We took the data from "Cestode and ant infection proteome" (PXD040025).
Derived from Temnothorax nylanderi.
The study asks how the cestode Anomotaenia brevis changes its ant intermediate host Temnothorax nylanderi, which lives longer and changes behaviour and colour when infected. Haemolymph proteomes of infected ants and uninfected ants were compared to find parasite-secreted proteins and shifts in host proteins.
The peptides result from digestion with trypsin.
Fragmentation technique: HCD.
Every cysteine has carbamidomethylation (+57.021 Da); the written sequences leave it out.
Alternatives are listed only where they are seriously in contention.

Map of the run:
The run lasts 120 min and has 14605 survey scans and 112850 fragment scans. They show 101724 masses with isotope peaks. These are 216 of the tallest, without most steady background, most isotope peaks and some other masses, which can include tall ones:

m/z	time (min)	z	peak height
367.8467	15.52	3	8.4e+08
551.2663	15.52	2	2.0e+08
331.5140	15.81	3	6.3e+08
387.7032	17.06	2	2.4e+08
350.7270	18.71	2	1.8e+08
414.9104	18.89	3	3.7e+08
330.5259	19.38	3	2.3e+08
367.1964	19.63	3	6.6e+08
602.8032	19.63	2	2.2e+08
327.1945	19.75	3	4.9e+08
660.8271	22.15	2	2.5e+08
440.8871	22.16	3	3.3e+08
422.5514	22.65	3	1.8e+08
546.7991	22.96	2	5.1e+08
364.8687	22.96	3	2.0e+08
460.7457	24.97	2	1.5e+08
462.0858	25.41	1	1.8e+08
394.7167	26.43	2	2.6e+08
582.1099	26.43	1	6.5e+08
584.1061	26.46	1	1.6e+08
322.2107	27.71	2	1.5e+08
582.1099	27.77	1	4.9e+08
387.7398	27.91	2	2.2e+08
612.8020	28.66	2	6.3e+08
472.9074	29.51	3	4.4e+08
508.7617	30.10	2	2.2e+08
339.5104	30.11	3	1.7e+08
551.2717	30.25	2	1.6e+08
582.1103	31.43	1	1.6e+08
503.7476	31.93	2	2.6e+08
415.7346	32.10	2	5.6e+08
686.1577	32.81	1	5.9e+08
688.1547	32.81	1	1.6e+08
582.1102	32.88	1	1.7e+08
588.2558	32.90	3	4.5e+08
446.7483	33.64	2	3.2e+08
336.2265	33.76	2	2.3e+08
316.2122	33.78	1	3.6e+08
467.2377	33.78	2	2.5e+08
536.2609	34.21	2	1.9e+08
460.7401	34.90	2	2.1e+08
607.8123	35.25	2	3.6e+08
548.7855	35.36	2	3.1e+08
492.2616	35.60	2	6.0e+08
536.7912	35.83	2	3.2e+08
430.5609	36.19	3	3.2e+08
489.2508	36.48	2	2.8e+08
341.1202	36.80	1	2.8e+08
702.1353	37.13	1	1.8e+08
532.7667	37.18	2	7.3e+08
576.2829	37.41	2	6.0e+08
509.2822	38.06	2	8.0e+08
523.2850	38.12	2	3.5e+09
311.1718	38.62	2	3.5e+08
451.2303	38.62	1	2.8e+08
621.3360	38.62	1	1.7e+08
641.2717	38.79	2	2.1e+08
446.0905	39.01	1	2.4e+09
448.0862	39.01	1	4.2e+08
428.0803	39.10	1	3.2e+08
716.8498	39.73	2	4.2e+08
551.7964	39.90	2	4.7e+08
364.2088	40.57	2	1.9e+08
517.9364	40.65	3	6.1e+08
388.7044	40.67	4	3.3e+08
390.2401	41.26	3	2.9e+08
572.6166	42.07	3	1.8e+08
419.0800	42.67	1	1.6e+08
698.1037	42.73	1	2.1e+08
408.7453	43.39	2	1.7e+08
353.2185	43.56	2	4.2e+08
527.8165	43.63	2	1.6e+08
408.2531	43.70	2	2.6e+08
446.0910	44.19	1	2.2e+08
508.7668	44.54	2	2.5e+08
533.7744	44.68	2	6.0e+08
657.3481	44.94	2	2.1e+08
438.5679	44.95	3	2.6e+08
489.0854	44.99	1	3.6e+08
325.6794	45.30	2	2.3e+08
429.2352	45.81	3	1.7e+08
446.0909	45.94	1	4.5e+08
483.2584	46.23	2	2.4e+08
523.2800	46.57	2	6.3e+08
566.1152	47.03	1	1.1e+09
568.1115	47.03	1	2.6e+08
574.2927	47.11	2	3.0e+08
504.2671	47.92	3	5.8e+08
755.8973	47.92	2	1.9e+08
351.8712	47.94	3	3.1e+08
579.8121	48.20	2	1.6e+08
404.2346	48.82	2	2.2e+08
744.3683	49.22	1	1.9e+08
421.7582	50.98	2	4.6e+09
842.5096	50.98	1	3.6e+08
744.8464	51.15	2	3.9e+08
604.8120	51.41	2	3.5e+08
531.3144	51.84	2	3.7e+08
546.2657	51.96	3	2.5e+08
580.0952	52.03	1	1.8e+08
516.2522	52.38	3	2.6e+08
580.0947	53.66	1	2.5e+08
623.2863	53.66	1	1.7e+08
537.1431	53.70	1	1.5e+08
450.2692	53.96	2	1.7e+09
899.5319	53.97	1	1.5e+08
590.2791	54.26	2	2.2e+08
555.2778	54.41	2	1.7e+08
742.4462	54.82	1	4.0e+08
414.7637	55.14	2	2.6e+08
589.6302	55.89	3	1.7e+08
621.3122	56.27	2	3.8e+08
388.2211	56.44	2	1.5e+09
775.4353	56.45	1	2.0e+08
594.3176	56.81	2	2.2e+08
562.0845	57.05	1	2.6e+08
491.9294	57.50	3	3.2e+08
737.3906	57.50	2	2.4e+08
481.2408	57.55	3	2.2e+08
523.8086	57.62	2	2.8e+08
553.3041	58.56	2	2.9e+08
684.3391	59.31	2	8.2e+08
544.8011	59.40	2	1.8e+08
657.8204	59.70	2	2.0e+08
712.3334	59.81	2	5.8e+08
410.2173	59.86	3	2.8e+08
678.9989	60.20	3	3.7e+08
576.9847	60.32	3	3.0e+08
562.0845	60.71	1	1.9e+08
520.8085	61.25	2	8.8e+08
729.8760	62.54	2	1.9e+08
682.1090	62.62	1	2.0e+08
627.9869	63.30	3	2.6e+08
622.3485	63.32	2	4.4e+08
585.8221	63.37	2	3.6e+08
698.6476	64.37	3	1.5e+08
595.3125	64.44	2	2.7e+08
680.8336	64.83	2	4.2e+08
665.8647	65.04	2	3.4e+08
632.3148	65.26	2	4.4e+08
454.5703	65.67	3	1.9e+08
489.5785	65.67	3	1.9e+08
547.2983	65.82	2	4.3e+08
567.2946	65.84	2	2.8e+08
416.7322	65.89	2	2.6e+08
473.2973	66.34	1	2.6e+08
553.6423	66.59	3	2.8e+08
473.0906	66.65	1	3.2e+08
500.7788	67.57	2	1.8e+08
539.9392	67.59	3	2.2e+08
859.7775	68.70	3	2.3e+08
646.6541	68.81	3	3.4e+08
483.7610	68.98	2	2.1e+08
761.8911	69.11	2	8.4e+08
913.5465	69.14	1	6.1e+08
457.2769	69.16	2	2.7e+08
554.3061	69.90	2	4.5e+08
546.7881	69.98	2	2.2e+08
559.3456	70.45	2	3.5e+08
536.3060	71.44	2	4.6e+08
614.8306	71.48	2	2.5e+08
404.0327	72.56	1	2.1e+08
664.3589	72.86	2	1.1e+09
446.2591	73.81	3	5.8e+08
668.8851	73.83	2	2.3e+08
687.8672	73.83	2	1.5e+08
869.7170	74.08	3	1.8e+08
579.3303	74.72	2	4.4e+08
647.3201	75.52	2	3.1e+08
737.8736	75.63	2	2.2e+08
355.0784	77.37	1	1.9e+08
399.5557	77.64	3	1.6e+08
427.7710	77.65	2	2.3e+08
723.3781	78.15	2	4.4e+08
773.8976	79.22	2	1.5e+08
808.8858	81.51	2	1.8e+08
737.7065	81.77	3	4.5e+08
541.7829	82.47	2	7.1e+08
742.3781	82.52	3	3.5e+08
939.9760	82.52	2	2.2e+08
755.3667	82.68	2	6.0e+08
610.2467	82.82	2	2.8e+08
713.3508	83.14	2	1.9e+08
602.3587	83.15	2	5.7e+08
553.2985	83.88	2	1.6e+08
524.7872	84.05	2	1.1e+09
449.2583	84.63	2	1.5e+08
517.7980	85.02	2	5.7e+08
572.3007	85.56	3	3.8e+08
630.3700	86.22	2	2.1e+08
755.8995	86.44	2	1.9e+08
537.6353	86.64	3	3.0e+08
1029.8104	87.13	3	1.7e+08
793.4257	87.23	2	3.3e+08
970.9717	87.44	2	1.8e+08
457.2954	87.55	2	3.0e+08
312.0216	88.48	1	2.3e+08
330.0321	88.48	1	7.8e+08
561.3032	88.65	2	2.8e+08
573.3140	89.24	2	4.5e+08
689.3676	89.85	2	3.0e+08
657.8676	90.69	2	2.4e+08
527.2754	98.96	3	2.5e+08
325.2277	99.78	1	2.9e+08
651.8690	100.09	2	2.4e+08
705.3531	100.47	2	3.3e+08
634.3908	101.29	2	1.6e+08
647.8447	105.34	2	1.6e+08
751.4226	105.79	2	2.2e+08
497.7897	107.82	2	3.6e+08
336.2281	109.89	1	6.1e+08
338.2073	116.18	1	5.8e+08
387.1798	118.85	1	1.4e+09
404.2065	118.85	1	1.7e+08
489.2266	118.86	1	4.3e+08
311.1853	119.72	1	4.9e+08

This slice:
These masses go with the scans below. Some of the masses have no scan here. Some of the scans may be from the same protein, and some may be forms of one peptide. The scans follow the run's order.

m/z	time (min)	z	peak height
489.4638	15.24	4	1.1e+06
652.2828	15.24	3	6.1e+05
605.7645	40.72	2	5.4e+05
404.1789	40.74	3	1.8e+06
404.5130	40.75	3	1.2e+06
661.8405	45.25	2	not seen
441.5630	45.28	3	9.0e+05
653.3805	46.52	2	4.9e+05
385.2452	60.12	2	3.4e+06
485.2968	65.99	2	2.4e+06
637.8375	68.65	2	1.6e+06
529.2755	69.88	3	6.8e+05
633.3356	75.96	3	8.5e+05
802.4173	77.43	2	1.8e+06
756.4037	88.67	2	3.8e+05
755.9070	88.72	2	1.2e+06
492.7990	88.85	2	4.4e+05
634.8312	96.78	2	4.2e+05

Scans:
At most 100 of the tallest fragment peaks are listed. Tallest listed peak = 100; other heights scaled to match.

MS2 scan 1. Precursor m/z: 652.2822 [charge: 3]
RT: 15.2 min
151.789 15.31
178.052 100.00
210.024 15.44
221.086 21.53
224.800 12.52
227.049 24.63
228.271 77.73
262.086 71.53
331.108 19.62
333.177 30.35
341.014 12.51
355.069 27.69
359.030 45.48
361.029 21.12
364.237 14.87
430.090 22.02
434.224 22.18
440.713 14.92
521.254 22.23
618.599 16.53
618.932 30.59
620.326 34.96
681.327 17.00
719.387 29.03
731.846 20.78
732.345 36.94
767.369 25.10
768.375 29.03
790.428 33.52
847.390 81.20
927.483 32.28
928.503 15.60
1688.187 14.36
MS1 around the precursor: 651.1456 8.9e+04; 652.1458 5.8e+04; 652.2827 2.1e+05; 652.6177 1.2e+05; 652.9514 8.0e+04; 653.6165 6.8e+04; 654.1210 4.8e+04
Fragment assignments:
333.18,y(3)
434.22,y(4)
521.25,y(5)
620.33,y(6)
719.39,y(7)
790.43,y(8)
927.48,y(9)
681.33,y(12)²⁺
731.85,y(13)²⁺
767.37,y(14)²⁺
847.39,y(15)²⁺
618.60,y(16)³⁺
262.09,b(2)
618.93,y(16)³⁺ M+1
Leading candidate: TCCATCHHHAVVSTGEK [firm, 99%]
Source protein: Vitellogenin-2-like (LOC112455180, A0A6J1PTT4, Temnothorax curvispinosus)

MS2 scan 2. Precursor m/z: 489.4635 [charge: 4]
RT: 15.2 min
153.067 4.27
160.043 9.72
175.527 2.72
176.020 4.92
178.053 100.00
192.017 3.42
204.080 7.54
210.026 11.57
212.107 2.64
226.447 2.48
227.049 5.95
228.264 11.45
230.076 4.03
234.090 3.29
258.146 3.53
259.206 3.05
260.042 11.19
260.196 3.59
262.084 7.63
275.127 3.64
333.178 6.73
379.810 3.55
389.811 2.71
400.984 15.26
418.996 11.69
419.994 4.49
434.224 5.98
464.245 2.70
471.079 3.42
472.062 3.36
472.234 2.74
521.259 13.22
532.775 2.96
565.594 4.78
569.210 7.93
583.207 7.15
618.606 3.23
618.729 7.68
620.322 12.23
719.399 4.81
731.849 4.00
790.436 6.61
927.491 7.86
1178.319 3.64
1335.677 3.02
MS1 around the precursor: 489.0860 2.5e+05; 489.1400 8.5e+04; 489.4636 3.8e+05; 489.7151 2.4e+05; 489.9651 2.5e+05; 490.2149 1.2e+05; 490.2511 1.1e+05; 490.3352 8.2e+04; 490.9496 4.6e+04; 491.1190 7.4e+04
Same neutral mass as scan 1, in a different charge state and at about the same time. Recurring here: scan 1's y(4), y(5), y(6), y(7), y(8), y(9), y(13)²⁺ and y(16)³⁺.
Fragment assignments:
333.18,y(3)
434.22,y(4)
521.26,y(5)
620.32,y(6)
719.40,y(7)
790.44,y(8)
927.49,y(9)
464.25,y(9)²⁺
532.78,y(10)²⁺
731.85,y(13)²⁺
618.61,y(16)³⁺
262.08,b(2)
583.21,b(9)²⁺
618.73,b(10)²⁺
258.15,y(2)-H2O
234.09,a(2)
Leading candidate: TCCATCHHHAVVSTGEK [firm, 99%]
Source protein: Vitellogenin-2-like (LOC112455180, A0A6J1PTT4, Temnothorax curvispinosus)

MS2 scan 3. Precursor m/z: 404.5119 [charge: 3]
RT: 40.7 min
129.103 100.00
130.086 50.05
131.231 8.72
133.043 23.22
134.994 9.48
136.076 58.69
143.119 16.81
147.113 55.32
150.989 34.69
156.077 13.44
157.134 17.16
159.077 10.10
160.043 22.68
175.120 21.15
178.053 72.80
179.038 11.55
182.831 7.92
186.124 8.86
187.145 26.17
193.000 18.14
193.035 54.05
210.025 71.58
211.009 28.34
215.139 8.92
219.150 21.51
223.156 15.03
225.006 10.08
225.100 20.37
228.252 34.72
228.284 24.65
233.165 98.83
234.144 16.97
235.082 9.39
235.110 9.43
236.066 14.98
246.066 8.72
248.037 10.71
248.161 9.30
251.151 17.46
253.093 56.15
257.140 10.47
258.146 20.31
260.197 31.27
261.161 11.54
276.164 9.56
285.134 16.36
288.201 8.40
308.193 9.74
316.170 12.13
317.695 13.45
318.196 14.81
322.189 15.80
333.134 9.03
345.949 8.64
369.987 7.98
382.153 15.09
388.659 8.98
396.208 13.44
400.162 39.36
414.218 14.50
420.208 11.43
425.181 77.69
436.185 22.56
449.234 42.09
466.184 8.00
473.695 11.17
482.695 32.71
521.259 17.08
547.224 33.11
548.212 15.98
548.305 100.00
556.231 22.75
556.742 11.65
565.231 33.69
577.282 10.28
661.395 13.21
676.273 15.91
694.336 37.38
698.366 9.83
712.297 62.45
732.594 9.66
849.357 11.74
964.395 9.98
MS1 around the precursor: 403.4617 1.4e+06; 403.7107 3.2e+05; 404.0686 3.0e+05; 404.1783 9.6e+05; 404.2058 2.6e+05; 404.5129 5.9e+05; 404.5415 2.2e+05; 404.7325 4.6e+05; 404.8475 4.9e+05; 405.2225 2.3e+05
Fragment assignments:
147.11,y(1)
436.19,y(3)
565.23,y(4)
712.30,y(5)
849.36,y(6)
425.18,y(6)²⁺
482.70,y(7)²⁺
556.23,y(8)²⁺
129.10,y(1)-H2O
130.09,y(1)-NH3
258.15,y(2)-H2O
547.22,y(4)-H2O
473.70,y(7)-H2O²⁺
219.15,a(2)
400.16,FDH internal
133.04,imm. C(cam)
Leading candidate: VFDHFECEK picked at isotope +1 [firm, 99%]
Source protein: Vitellogenin-2-like (LOC112455180, A0A6J1PTT4, Temnothorax curvispinosus)

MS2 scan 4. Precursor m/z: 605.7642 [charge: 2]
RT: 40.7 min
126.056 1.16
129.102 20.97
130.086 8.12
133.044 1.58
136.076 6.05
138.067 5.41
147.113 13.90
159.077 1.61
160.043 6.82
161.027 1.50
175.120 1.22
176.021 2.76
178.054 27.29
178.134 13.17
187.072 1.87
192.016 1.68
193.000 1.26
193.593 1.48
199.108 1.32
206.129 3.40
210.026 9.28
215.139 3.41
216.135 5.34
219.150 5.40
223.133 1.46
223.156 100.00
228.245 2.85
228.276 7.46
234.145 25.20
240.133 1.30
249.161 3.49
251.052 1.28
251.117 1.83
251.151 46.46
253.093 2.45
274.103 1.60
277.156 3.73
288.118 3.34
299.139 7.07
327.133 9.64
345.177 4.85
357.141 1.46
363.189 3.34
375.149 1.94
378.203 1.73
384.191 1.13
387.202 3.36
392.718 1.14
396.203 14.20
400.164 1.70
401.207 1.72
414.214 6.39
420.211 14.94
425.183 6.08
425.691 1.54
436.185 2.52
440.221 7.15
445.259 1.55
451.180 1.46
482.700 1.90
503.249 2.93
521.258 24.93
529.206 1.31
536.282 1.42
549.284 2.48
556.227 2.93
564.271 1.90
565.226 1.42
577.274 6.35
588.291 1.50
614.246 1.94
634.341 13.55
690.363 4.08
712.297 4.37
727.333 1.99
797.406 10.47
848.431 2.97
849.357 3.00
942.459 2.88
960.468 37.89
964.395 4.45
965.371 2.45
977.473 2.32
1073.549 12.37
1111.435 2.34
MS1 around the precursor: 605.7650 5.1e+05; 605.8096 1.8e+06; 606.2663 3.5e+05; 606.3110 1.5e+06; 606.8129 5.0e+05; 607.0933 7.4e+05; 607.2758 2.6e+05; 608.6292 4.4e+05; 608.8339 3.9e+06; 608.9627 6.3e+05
Fragment assignments:
147.11,y(1)
436.19,y(3)
565.23,y(4)
712.30,y(5)
849.36,y(6)
425.18,y(6)²⁺
964.40,y(7)
482.70,y(7)²⁺
1111.44,y(8)
556.23,y(8)²⁺
129.10,y(1)-H2O
130.09,y(1)-NH3
219.15,a(2)
133.04,imm. C(cam)
Leading candidate: VFDHFECEK [good, 90%]
Source protein: Vitellogenin-2-like (LOC112455180, A0A6J1PTT4, Temnothorax curvispinosus)

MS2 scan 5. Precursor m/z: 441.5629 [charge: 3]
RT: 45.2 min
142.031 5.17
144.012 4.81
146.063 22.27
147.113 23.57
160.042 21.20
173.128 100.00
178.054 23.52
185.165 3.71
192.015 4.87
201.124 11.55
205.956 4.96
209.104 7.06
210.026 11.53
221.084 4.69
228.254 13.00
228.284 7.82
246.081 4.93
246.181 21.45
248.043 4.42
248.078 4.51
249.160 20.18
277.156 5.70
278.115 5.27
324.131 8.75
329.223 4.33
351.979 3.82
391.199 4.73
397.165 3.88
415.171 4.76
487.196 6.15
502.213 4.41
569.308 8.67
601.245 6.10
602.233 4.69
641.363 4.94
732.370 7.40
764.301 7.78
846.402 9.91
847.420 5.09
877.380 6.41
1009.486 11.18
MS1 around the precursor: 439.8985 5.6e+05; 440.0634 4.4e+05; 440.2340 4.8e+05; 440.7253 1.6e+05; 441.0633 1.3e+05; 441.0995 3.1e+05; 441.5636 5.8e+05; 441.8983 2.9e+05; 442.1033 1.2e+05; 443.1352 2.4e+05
Fragment assignments:
147.11,y(1)
246.18,y(2)
569.31,y(5)
732.37,y(6)
846.40,y(7)
1009.49,y(8)
201.12,b(2)
173.13,a(2)
209.10,HA internal
249.16,IY-CO internal
277.16,IY internal
278.12,YN internal
324.13,HAD internal
391.20,IYN internal
415.17,NYH internal
487.20,YHAD internal
Leading candidate: TVIYNYHADVK [firm, 99%]
Source protein: Vitellogenin-2-like (LOC112455180, A0A6J1PTT4, Temnothorax curvispinosus)

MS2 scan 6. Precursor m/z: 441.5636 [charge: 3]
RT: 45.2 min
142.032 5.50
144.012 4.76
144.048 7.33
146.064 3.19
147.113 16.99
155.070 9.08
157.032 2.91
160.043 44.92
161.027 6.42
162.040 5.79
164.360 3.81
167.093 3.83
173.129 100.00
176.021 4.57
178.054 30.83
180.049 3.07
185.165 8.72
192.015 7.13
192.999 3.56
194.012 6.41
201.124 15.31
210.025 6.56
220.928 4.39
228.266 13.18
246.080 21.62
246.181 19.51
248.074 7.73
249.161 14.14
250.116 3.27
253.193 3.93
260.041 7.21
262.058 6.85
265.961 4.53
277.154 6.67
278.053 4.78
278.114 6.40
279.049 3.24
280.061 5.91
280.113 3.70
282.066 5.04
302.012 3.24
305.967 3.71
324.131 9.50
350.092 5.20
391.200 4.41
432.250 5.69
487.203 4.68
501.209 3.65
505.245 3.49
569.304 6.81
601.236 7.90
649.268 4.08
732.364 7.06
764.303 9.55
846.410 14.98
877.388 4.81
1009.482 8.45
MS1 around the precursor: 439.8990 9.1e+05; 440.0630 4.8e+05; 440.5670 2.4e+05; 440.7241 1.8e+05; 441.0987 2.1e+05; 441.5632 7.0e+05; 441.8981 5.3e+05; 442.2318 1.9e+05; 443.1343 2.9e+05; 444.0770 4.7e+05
Same precursor as scan 5 and at about the same time. The peaks in common include scan 5's b(2), y(1), y(2), y(5), y(6), y(7) and y(8).
Fragment assignments:
147.11,y(1)
246.18,y(2)
432.25,y(4)
569.30,y(5)
732.36,y(6)
846.41,y(7)
1009.48,y(8)
505.25,y(8)²⁺
201.12,b(2)
173.13,a(2)
324.13,HAD internal
391.20,IYN internal
Leading candidate: TVIYNYHADVK [firm, 99%]
Source protein: Vitellogenin-2-like (LOC112455180, A0A6J1PTT4, Temnothorax curvispinosus)

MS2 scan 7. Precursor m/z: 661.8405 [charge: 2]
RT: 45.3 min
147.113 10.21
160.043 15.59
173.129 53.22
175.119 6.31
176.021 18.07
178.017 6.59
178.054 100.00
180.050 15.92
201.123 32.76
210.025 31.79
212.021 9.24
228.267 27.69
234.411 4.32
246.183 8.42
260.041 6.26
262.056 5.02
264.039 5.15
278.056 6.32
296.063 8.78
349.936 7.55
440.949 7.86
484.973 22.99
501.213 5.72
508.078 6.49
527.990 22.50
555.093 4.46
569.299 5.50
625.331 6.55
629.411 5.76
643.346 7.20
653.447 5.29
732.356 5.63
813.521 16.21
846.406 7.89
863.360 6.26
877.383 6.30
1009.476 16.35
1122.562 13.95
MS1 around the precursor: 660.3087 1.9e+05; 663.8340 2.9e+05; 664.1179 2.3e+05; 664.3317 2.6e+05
The same neutral mass as scan 5, in a different charge state and at about the same time. Shared peaks include that scan's b(2), y(1), y(2), y(5), y(6), y(7) and y(8).
Fragment assignments:
147.11,y(1)
246.18,y(2)
569.30,y(5)
732.36,y(6)
846.41,y(7)
1009.48,y(8)
1122.56,y(9)
201.12,b(2)
173.13,a(2)
Leading candidate: TVIYNYHADVK [firm, 99%]
Source protein: Vitellogenin-2-like (LOC112455180, A0A6J1PTT4, Temnothorax curvispinosus)

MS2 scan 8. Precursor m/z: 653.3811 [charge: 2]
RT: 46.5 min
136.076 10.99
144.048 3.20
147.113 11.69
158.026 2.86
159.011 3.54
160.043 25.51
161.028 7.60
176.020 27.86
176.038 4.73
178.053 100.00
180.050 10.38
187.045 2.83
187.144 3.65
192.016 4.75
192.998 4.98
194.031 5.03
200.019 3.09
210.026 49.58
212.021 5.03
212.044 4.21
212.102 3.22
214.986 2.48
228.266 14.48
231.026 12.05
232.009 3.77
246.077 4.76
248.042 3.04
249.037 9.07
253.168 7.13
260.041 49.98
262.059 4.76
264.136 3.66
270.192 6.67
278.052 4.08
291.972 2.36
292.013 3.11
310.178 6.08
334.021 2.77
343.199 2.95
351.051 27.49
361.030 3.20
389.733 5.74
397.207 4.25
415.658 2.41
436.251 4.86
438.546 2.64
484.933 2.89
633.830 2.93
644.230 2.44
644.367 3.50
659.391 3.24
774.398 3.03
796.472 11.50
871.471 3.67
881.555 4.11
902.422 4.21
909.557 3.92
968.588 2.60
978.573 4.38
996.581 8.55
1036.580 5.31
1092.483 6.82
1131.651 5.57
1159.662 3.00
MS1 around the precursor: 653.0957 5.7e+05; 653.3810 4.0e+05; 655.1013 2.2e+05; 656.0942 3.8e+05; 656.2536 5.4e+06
Fragment assignments:
147.11,y(1)
310.18,y(2)
397.21,y(3)
1036.58,y(9)
270.19,b(2)
796.47,b(7)
909.56,b(8)
996.58,b(9)
1159.66,b(10)
253.17,b(2)-NH3
389.73,b(7)-H2O²⁺
978.57,b(9)-H2O
881.56,a(8)
968.59,a(9)
1131.65,a(10)
644.37,prec-H2O²⁺
136.08,imm. Y
Leading candidate: IRPVTTQLSYK [firm, 99%]
Source protein: Vitellogenin-2-like (LOC112455180, A0A6J1PTT4, Temnothorax curvispinosus)

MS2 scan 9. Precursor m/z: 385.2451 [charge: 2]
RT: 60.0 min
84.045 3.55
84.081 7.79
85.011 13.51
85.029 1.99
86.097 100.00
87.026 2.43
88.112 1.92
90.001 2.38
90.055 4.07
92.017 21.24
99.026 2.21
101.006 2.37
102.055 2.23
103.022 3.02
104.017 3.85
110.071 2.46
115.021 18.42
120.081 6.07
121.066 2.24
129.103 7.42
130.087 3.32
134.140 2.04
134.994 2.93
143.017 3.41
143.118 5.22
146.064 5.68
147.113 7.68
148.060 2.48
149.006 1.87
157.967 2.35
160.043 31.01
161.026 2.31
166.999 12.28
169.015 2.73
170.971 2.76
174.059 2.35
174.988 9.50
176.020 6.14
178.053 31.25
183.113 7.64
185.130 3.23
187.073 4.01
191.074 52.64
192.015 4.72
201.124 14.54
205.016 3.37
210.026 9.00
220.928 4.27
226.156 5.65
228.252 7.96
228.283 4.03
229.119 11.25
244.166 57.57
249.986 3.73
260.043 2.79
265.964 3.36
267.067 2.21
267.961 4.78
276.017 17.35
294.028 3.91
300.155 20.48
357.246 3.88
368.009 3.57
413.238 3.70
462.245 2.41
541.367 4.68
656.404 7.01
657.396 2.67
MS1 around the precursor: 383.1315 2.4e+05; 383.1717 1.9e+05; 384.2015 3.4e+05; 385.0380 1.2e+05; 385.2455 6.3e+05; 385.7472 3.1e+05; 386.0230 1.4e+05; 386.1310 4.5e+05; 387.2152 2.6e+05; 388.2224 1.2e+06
Fragment assignments:
147.11,y(1)
244.17,y(2)
357.25,y(3)
541.37,y(5)
656.40,y(6)
229.12,b(2)
300.16,b(3)
413.24,b(4)
129.10,y(1)-H2O
130.09,y(1)-NH3
226.16,y(2)-H2O
201.12,a(2)
84.08,imm. K-NH3
86.10,imm. L/I
Leading candidate: LDALIPK [firm, 98%]
Source protein: Vitellogenin-2-like (LOC112455180, A0A6J1PTT4, Temnothorax curvispinosus)

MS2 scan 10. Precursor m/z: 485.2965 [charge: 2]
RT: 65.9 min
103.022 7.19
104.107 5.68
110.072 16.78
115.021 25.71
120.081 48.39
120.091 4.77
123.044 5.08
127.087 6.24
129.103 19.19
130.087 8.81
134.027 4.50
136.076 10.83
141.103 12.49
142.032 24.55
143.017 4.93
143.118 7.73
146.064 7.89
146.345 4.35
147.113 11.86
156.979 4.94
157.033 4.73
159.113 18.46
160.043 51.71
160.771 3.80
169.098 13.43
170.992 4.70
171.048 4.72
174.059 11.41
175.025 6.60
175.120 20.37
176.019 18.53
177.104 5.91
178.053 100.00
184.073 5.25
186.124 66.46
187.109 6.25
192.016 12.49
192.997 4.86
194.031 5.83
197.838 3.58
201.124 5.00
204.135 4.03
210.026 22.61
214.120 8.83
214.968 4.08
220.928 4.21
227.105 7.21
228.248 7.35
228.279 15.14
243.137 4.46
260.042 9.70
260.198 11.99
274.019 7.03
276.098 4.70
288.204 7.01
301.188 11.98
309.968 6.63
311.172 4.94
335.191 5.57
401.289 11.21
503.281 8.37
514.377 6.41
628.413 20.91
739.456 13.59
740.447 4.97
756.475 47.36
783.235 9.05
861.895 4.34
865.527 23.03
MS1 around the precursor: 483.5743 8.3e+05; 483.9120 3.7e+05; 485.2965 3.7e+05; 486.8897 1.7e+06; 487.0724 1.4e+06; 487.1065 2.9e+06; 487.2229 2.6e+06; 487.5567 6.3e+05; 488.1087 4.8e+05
Fragment assignments:
175.12,y(1)
288.20,y(2)
401.29,y(3)
514.38,y(4)
628.41,y(5)
756.48,y(6)
214.12,b(2)
739.46,y(6)-NH3
186.12,a(2)
Leading candidate: NVQNLLIR [firm, 99%]
Source protein: Vitellogenin-2-like (LOC112455180, A0A6J1PTT4, Temnothorax curvispinosus)

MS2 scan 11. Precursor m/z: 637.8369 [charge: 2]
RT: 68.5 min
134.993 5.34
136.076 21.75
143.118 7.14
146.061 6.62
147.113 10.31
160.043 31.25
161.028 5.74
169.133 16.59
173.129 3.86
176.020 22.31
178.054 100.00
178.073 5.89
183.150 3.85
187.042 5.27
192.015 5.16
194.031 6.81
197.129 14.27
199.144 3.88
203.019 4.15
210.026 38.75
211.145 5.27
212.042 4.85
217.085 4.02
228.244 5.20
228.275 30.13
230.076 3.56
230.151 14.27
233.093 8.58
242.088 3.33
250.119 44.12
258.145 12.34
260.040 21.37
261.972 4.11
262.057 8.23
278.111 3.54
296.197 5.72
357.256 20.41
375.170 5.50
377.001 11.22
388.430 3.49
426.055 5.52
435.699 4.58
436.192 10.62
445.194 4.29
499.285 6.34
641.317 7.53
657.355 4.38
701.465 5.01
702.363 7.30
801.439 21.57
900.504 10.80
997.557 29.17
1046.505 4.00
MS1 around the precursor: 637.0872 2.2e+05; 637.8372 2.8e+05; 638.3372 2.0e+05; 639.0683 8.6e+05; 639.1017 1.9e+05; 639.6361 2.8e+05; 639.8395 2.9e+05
Fragment assignments:
147.11,y(1)
357.26,y(3)
702.36,y(6)
801.44,y(7)
900.50,y(8)
997.56,y(9)
499.29,y(9)²⁺
278.11,b(2)
375.17,b(3)
250.12,a(2)
296.20,PVV internal
445.19,VETD internal
641.32,PVVETD internal
136.08,imm. Y
Leading candidate: NYPVVETDPLK [firm, 99%]
Source protein: Vitellogenin-2-like (LOC112455180, A0A6J1PTT4, Temnothorax curvispinosus)

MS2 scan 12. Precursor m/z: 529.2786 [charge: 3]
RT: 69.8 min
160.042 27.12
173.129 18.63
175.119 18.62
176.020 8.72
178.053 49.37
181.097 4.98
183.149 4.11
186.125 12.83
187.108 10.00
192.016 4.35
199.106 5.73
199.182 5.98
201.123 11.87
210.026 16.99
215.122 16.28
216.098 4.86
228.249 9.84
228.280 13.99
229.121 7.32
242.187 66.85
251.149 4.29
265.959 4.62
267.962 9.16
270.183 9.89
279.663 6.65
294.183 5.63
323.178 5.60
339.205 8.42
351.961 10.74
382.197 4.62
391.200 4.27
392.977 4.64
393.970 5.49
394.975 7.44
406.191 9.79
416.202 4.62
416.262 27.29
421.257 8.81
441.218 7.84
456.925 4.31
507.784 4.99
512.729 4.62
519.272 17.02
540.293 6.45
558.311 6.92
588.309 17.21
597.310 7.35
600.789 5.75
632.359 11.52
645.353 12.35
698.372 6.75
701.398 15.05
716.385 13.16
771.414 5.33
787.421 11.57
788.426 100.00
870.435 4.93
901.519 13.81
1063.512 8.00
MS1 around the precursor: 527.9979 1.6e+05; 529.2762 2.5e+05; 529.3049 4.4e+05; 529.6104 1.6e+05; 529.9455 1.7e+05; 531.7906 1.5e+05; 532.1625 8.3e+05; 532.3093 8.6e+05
Fragment assignments:
175.12,y(1)
421.26,y(3)
558.31,y(4)
279.66,y(4)²⁺
645.35,y(5)
323.18,y(5)²⁺
716.39,y(6)
787.42,y(7)
441.22,b(4)
540.29,b(5)
597.31,b(6)
870.44,b(9)
698.37,y(6)-H2O
294.18,b(3)-CH4SO
Leading candidate: M(+15.99)IPT(-18.01)VGTTAASHFVR [speculative, 30%]; M(+15.99)IPTVGT(-18.01)TAASHFVR [speculative, 25%]; M(+15.99)IPTVGTT(-18.01)AASHFVR [speculative, 25%]
Source protein: Vitellogenin-2-like (LOC112455180, A0A6J1PTT4, Temnothorax curvispinosus)

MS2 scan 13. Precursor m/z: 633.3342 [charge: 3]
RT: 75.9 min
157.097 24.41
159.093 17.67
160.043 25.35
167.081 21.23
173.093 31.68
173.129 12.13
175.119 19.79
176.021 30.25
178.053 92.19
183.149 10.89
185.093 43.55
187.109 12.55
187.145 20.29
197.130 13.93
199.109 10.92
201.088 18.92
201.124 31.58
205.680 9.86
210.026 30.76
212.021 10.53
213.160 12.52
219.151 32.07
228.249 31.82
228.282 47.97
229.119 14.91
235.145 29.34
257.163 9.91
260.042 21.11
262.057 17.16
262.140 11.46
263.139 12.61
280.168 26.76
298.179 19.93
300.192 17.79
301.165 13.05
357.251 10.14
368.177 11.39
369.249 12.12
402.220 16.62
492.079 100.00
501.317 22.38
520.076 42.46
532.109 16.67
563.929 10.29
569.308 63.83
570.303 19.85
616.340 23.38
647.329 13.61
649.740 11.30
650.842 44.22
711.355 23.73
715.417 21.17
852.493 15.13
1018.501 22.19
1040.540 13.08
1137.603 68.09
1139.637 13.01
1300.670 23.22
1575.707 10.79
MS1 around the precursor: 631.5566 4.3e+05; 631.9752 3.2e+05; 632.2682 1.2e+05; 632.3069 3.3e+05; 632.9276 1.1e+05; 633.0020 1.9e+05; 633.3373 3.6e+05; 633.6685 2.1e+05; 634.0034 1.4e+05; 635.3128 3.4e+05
Fragment assignments:
175.12,y(1)
501.32,y(4)
616.34,y(5)
715.42,y(6)
1040.54,y(9)
1137.60,y(10)
569.31,y(10)²⁺
1300.67,y(11)
650.84,y(11)²⁺
201.09,b(2)
257.16,y(2)-NH3
173.09,a(2)
280.17,PSI-H2O internal
298.18,PSI internal
300.19,SIV internal
Leading candidate: AEPSIVYPTSHVDLNVR picked at isotope +1 [firm, 99%]
Source protein: Vitellogenin-2-like (LOC112455180, A0A6J1PTT4, Temnothorax curvispinosus)

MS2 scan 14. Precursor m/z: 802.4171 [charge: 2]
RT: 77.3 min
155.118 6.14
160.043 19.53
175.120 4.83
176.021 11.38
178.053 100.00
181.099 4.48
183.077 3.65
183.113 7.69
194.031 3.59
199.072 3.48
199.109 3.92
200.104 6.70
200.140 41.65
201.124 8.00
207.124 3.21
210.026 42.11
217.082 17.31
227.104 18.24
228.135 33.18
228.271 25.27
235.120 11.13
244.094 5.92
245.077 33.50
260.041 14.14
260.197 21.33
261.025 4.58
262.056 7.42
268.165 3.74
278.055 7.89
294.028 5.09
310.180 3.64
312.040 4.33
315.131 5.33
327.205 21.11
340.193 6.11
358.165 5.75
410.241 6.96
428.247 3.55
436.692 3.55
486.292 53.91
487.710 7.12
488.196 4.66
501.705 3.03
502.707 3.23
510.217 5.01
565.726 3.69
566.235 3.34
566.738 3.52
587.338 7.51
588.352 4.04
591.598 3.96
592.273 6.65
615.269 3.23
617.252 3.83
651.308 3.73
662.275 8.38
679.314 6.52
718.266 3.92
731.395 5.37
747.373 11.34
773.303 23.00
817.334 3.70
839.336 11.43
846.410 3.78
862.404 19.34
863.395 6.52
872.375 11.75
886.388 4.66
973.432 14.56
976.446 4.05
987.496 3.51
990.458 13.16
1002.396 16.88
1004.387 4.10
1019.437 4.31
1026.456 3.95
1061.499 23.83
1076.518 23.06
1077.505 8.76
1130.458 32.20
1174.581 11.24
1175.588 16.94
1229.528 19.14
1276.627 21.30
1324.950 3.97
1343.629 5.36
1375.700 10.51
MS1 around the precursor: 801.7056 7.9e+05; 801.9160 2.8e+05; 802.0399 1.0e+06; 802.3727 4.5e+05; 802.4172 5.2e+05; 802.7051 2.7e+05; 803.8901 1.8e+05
Fragment assignments:
260.20,y(2)
731.40,y(6)
846.41,y(7)
1076.52,y(9)
1175.59,y(10)
1276.63,y(11)
1375.70,y(12)
228.14,b(2)
327.21,b(3)
428.25,b(4)
1343.63,b(12)
310.18,b(3)-NH3
410.24,b(4)-H2O
200.14,a(2)
Leading candidate: NLVTVTEDEQDVLK picked at isotope +1 [firm, 99%]
Source protein: Vitellogenin-2-like (LOC112455180, A0A6J1PTT4, Temnothorax curvispinosus)

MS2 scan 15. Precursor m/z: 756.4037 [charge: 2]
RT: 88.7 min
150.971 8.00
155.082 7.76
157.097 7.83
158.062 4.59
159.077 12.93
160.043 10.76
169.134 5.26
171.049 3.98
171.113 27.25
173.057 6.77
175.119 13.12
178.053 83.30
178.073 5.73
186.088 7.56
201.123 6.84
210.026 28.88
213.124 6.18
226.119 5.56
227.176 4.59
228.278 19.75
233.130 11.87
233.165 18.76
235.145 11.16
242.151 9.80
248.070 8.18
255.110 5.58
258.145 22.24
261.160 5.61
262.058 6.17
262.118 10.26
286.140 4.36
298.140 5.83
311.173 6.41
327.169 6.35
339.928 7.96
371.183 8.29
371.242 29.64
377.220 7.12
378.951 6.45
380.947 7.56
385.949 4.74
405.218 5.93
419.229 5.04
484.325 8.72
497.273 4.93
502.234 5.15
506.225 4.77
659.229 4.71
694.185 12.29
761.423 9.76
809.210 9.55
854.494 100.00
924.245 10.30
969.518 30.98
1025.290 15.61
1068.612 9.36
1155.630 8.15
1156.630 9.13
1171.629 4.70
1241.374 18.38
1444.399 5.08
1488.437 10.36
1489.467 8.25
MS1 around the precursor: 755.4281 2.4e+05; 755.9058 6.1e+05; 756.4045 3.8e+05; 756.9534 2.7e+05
Fragment assignments:
175.12,y(1)
371.24,y(3)
484.33,y(4)
854.49,y(7)
969.52,y(8)
1155.63,y(10)
171.11,b(2)
242.15,b(3)
1156.63,y(10) M+1
Leading candidate: GLAN(+0.98)SVDPCLLPVR [tentative, 50%]; GLANSVDPCLLPVR picked at isotope +1 [tentative, 40%]
Source protein: Vitellogenin-2-like (LOC112455180, A0A6J1PTT4, Temnothorax curvispinosus)

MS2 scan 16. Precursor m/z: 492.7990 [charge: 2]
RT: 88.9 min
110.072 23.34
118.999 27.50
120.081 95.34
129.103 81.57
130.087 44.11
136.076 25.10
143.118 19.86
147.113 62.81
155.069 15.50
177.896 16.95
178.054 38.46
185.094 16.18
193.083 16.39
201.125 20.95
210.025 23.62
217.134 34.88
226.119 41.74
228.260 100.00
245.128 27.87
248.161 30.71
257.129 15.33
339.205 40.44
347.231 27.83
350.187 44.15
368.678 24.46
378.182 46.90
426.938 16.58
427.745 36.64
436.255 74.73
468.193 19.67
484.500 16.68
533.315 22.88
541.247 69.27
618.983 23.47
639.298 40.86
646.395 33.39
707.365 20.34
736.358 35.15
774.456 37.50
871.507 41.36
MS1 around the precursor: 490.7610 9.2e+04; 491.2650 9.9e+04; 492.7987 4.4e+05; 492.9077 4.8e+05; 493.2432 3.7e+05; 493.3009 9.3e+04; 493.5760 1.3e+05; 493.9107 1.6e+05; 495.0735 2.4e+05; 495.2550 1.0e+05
Fragment assignments:
147.11,y(1)
347.23,y(3)
533.32,y(4)
646.40,y(5)
774.46,y(6)
871.51,y(7)
436.26,y(7)²⁺
339.21,b(3)
129.10,y(1)-H2O
130.09,y(1)-NH3
427.75,y(7)-NH3²⁺
Leading candidate: IPQLWSLK [firm, 99%]
Source protein: Vitellogenin-2-like (LOC112455180, A0A6J1PTT4, Temnothorax curvispinosus)

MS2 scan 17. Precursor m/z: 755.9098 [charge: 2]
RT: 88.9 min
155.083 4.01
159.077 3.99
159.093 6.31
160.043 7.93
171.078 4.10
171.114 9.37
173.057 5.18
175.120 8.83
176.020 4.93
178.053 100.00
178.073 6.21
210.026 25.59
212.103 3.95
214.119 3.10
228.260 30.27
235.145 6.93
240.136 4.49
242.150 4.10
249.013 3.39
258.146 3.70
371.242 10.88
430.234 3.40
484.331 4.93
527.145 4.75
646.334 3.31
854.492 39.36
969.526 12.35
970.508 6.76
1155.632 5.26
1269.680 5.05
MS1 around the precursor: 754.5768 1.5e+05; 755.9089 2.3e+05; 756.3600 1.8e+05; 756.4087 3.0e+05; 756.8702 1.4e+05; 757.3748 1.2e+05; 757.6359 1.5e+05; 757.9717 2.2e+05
Fragment assignments:
175.12,y(1)
371.24,y(3)
484.33,y(4)
854.49,y(7)
969.53,y(8)
1155.63,y(10)
1269.68,y(11)
171.11,b(2)
242.15,b(3)
Leading candidate: GLANSVDPCLLPVR [firm, 99%]
Source protein: Vitellogenin-2-like (LOC112455180, A0A6J1PTT4, Temnothorax curvispinosus)

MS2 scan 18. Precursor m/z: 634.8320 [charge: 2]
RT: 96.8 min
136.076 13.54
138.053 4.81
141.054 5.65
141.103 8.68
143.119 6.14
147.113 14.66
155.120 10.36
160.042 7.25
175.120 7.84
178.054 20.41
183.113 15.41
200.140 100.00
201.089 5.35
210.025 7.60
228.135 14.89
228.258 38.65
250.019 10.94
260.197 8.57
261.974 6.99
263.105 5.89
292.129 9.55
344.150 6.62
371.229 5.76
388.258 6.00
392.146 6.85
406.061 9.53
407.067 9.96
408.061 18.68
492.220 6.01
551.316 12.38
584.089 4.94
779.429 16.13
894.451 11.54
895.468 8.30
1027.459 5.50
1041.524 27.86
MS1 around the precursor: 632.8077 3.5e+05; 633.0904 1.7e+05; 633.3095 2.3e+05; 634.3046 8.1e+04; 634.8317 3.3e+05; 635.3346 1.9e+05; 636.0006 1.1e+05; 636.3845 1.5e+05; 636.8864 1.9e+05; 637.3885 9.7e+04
Fragment assignments:
147.11,y(1)
260.20,y(2)
388.26,y(3)
551.32,y(4)
779.43,y(6)
894.45,y(7)
1041.52,y(8)
228.14,b(2)
371.23,y(3)-NH3
200.14,a(2)
263.11,FD internal
292.13,YQ internal
392.15,FDE internal
136.08,imm. Y
Leading candidate: NIFDEVYQLK [firm, 99%]
Source protein: Vitellogenin-2-like (LOC112455180, A0A6J1PTT4, Temnothorax curvispinosus)

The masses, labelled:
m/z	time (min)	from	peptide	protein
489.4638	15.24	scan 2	TCCATCHHHAVVSTGEK	Vitellogenin-2-like (A0A6J1PTT4)
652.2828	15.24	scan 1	TCCATCHHHAVVSTGEK	Vitellogenin-2-like (A0A6J1PTT4)
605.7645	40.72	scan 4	VFDHFECEK	Vitellogenin-2-like (A0A6J1PTT4)
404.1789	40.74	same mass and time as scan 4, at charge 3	VFDHFECEK	Vitellogenin-2-like (A0A6J1PTT4)
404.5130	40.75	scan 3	VFDHFECEK picked at isotope +1	Vitellogenin-2-like (A0A6J1PTT4)
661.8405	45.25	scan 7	TVIYNYHADVK	Vitellogenin-2-like (A0A6J1PTT4)
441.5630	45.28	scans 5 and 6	TVIYNYHADVK	Vitellogenin-2-like (A0A6J1PTT4)
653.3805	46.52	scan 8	IRPVTTQLSYK	Vitellogenin-2-like (A0A6J1PTT4)
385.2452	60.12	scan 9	LDALIPK	Vitellogenin-2-like (A0A6J1PTT4)
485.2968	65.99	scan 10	NVQNLLIR	Vitellogenin-2-like (A0A6J1PTT4)
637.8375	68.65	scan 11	NYPVVETDPLK	Vitellogenin-2-like (A0A6J1PTT4)
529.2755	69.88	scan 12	M(+15.99)IPT(-18.01)VGTTAASHFVR (site uncertain)	Vitellogenin-2-like (A0A6J1PTT4)
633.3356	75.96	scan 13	AEPSIVYPTSHVDLNVR picked at isotope +1	Vitellogenin-2-like (A0A6J1PTT4)
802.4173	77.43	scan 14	NLVTVTEDEQDVLK picked at isotope +1	Vitellogenin-2-like (A0A6J1PTT4)
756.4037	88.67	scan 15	GLAN(+0.98)SVDPCLLPVR (uncertain)	Vitellogenin-2-like (A0A6J1PTT4)
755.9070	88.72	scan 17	GLANSVDPCLLPVR	Vitellogenin-2-like (A0A6J1PTT4)
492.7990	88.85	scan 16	IPQLWSLK	Vitellogenin-2-like (A0A6J1PTT4)
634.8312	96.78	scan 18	NIFDEVYQLK	Vitellogenin-2-like (A0A6J1PTT4)

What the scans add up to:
- Scans 1, 2, 3, 4, 5, 6, 7, 8, 9, 10, 11, 12, 13, 14, 15, 16, 17 and 18: 13 peptides of Vitellogenin-2-like (LOC112455180, A0A6J1PTT4, Temnothorax curvispinosus). These scans cover residues 27-37, 211-219, 329-335, 405-419, 631-644, 656-666, 746-753, 789-798, 832-839, 931-961, 1042-1058 and 1139-1149 of its 1515 residues.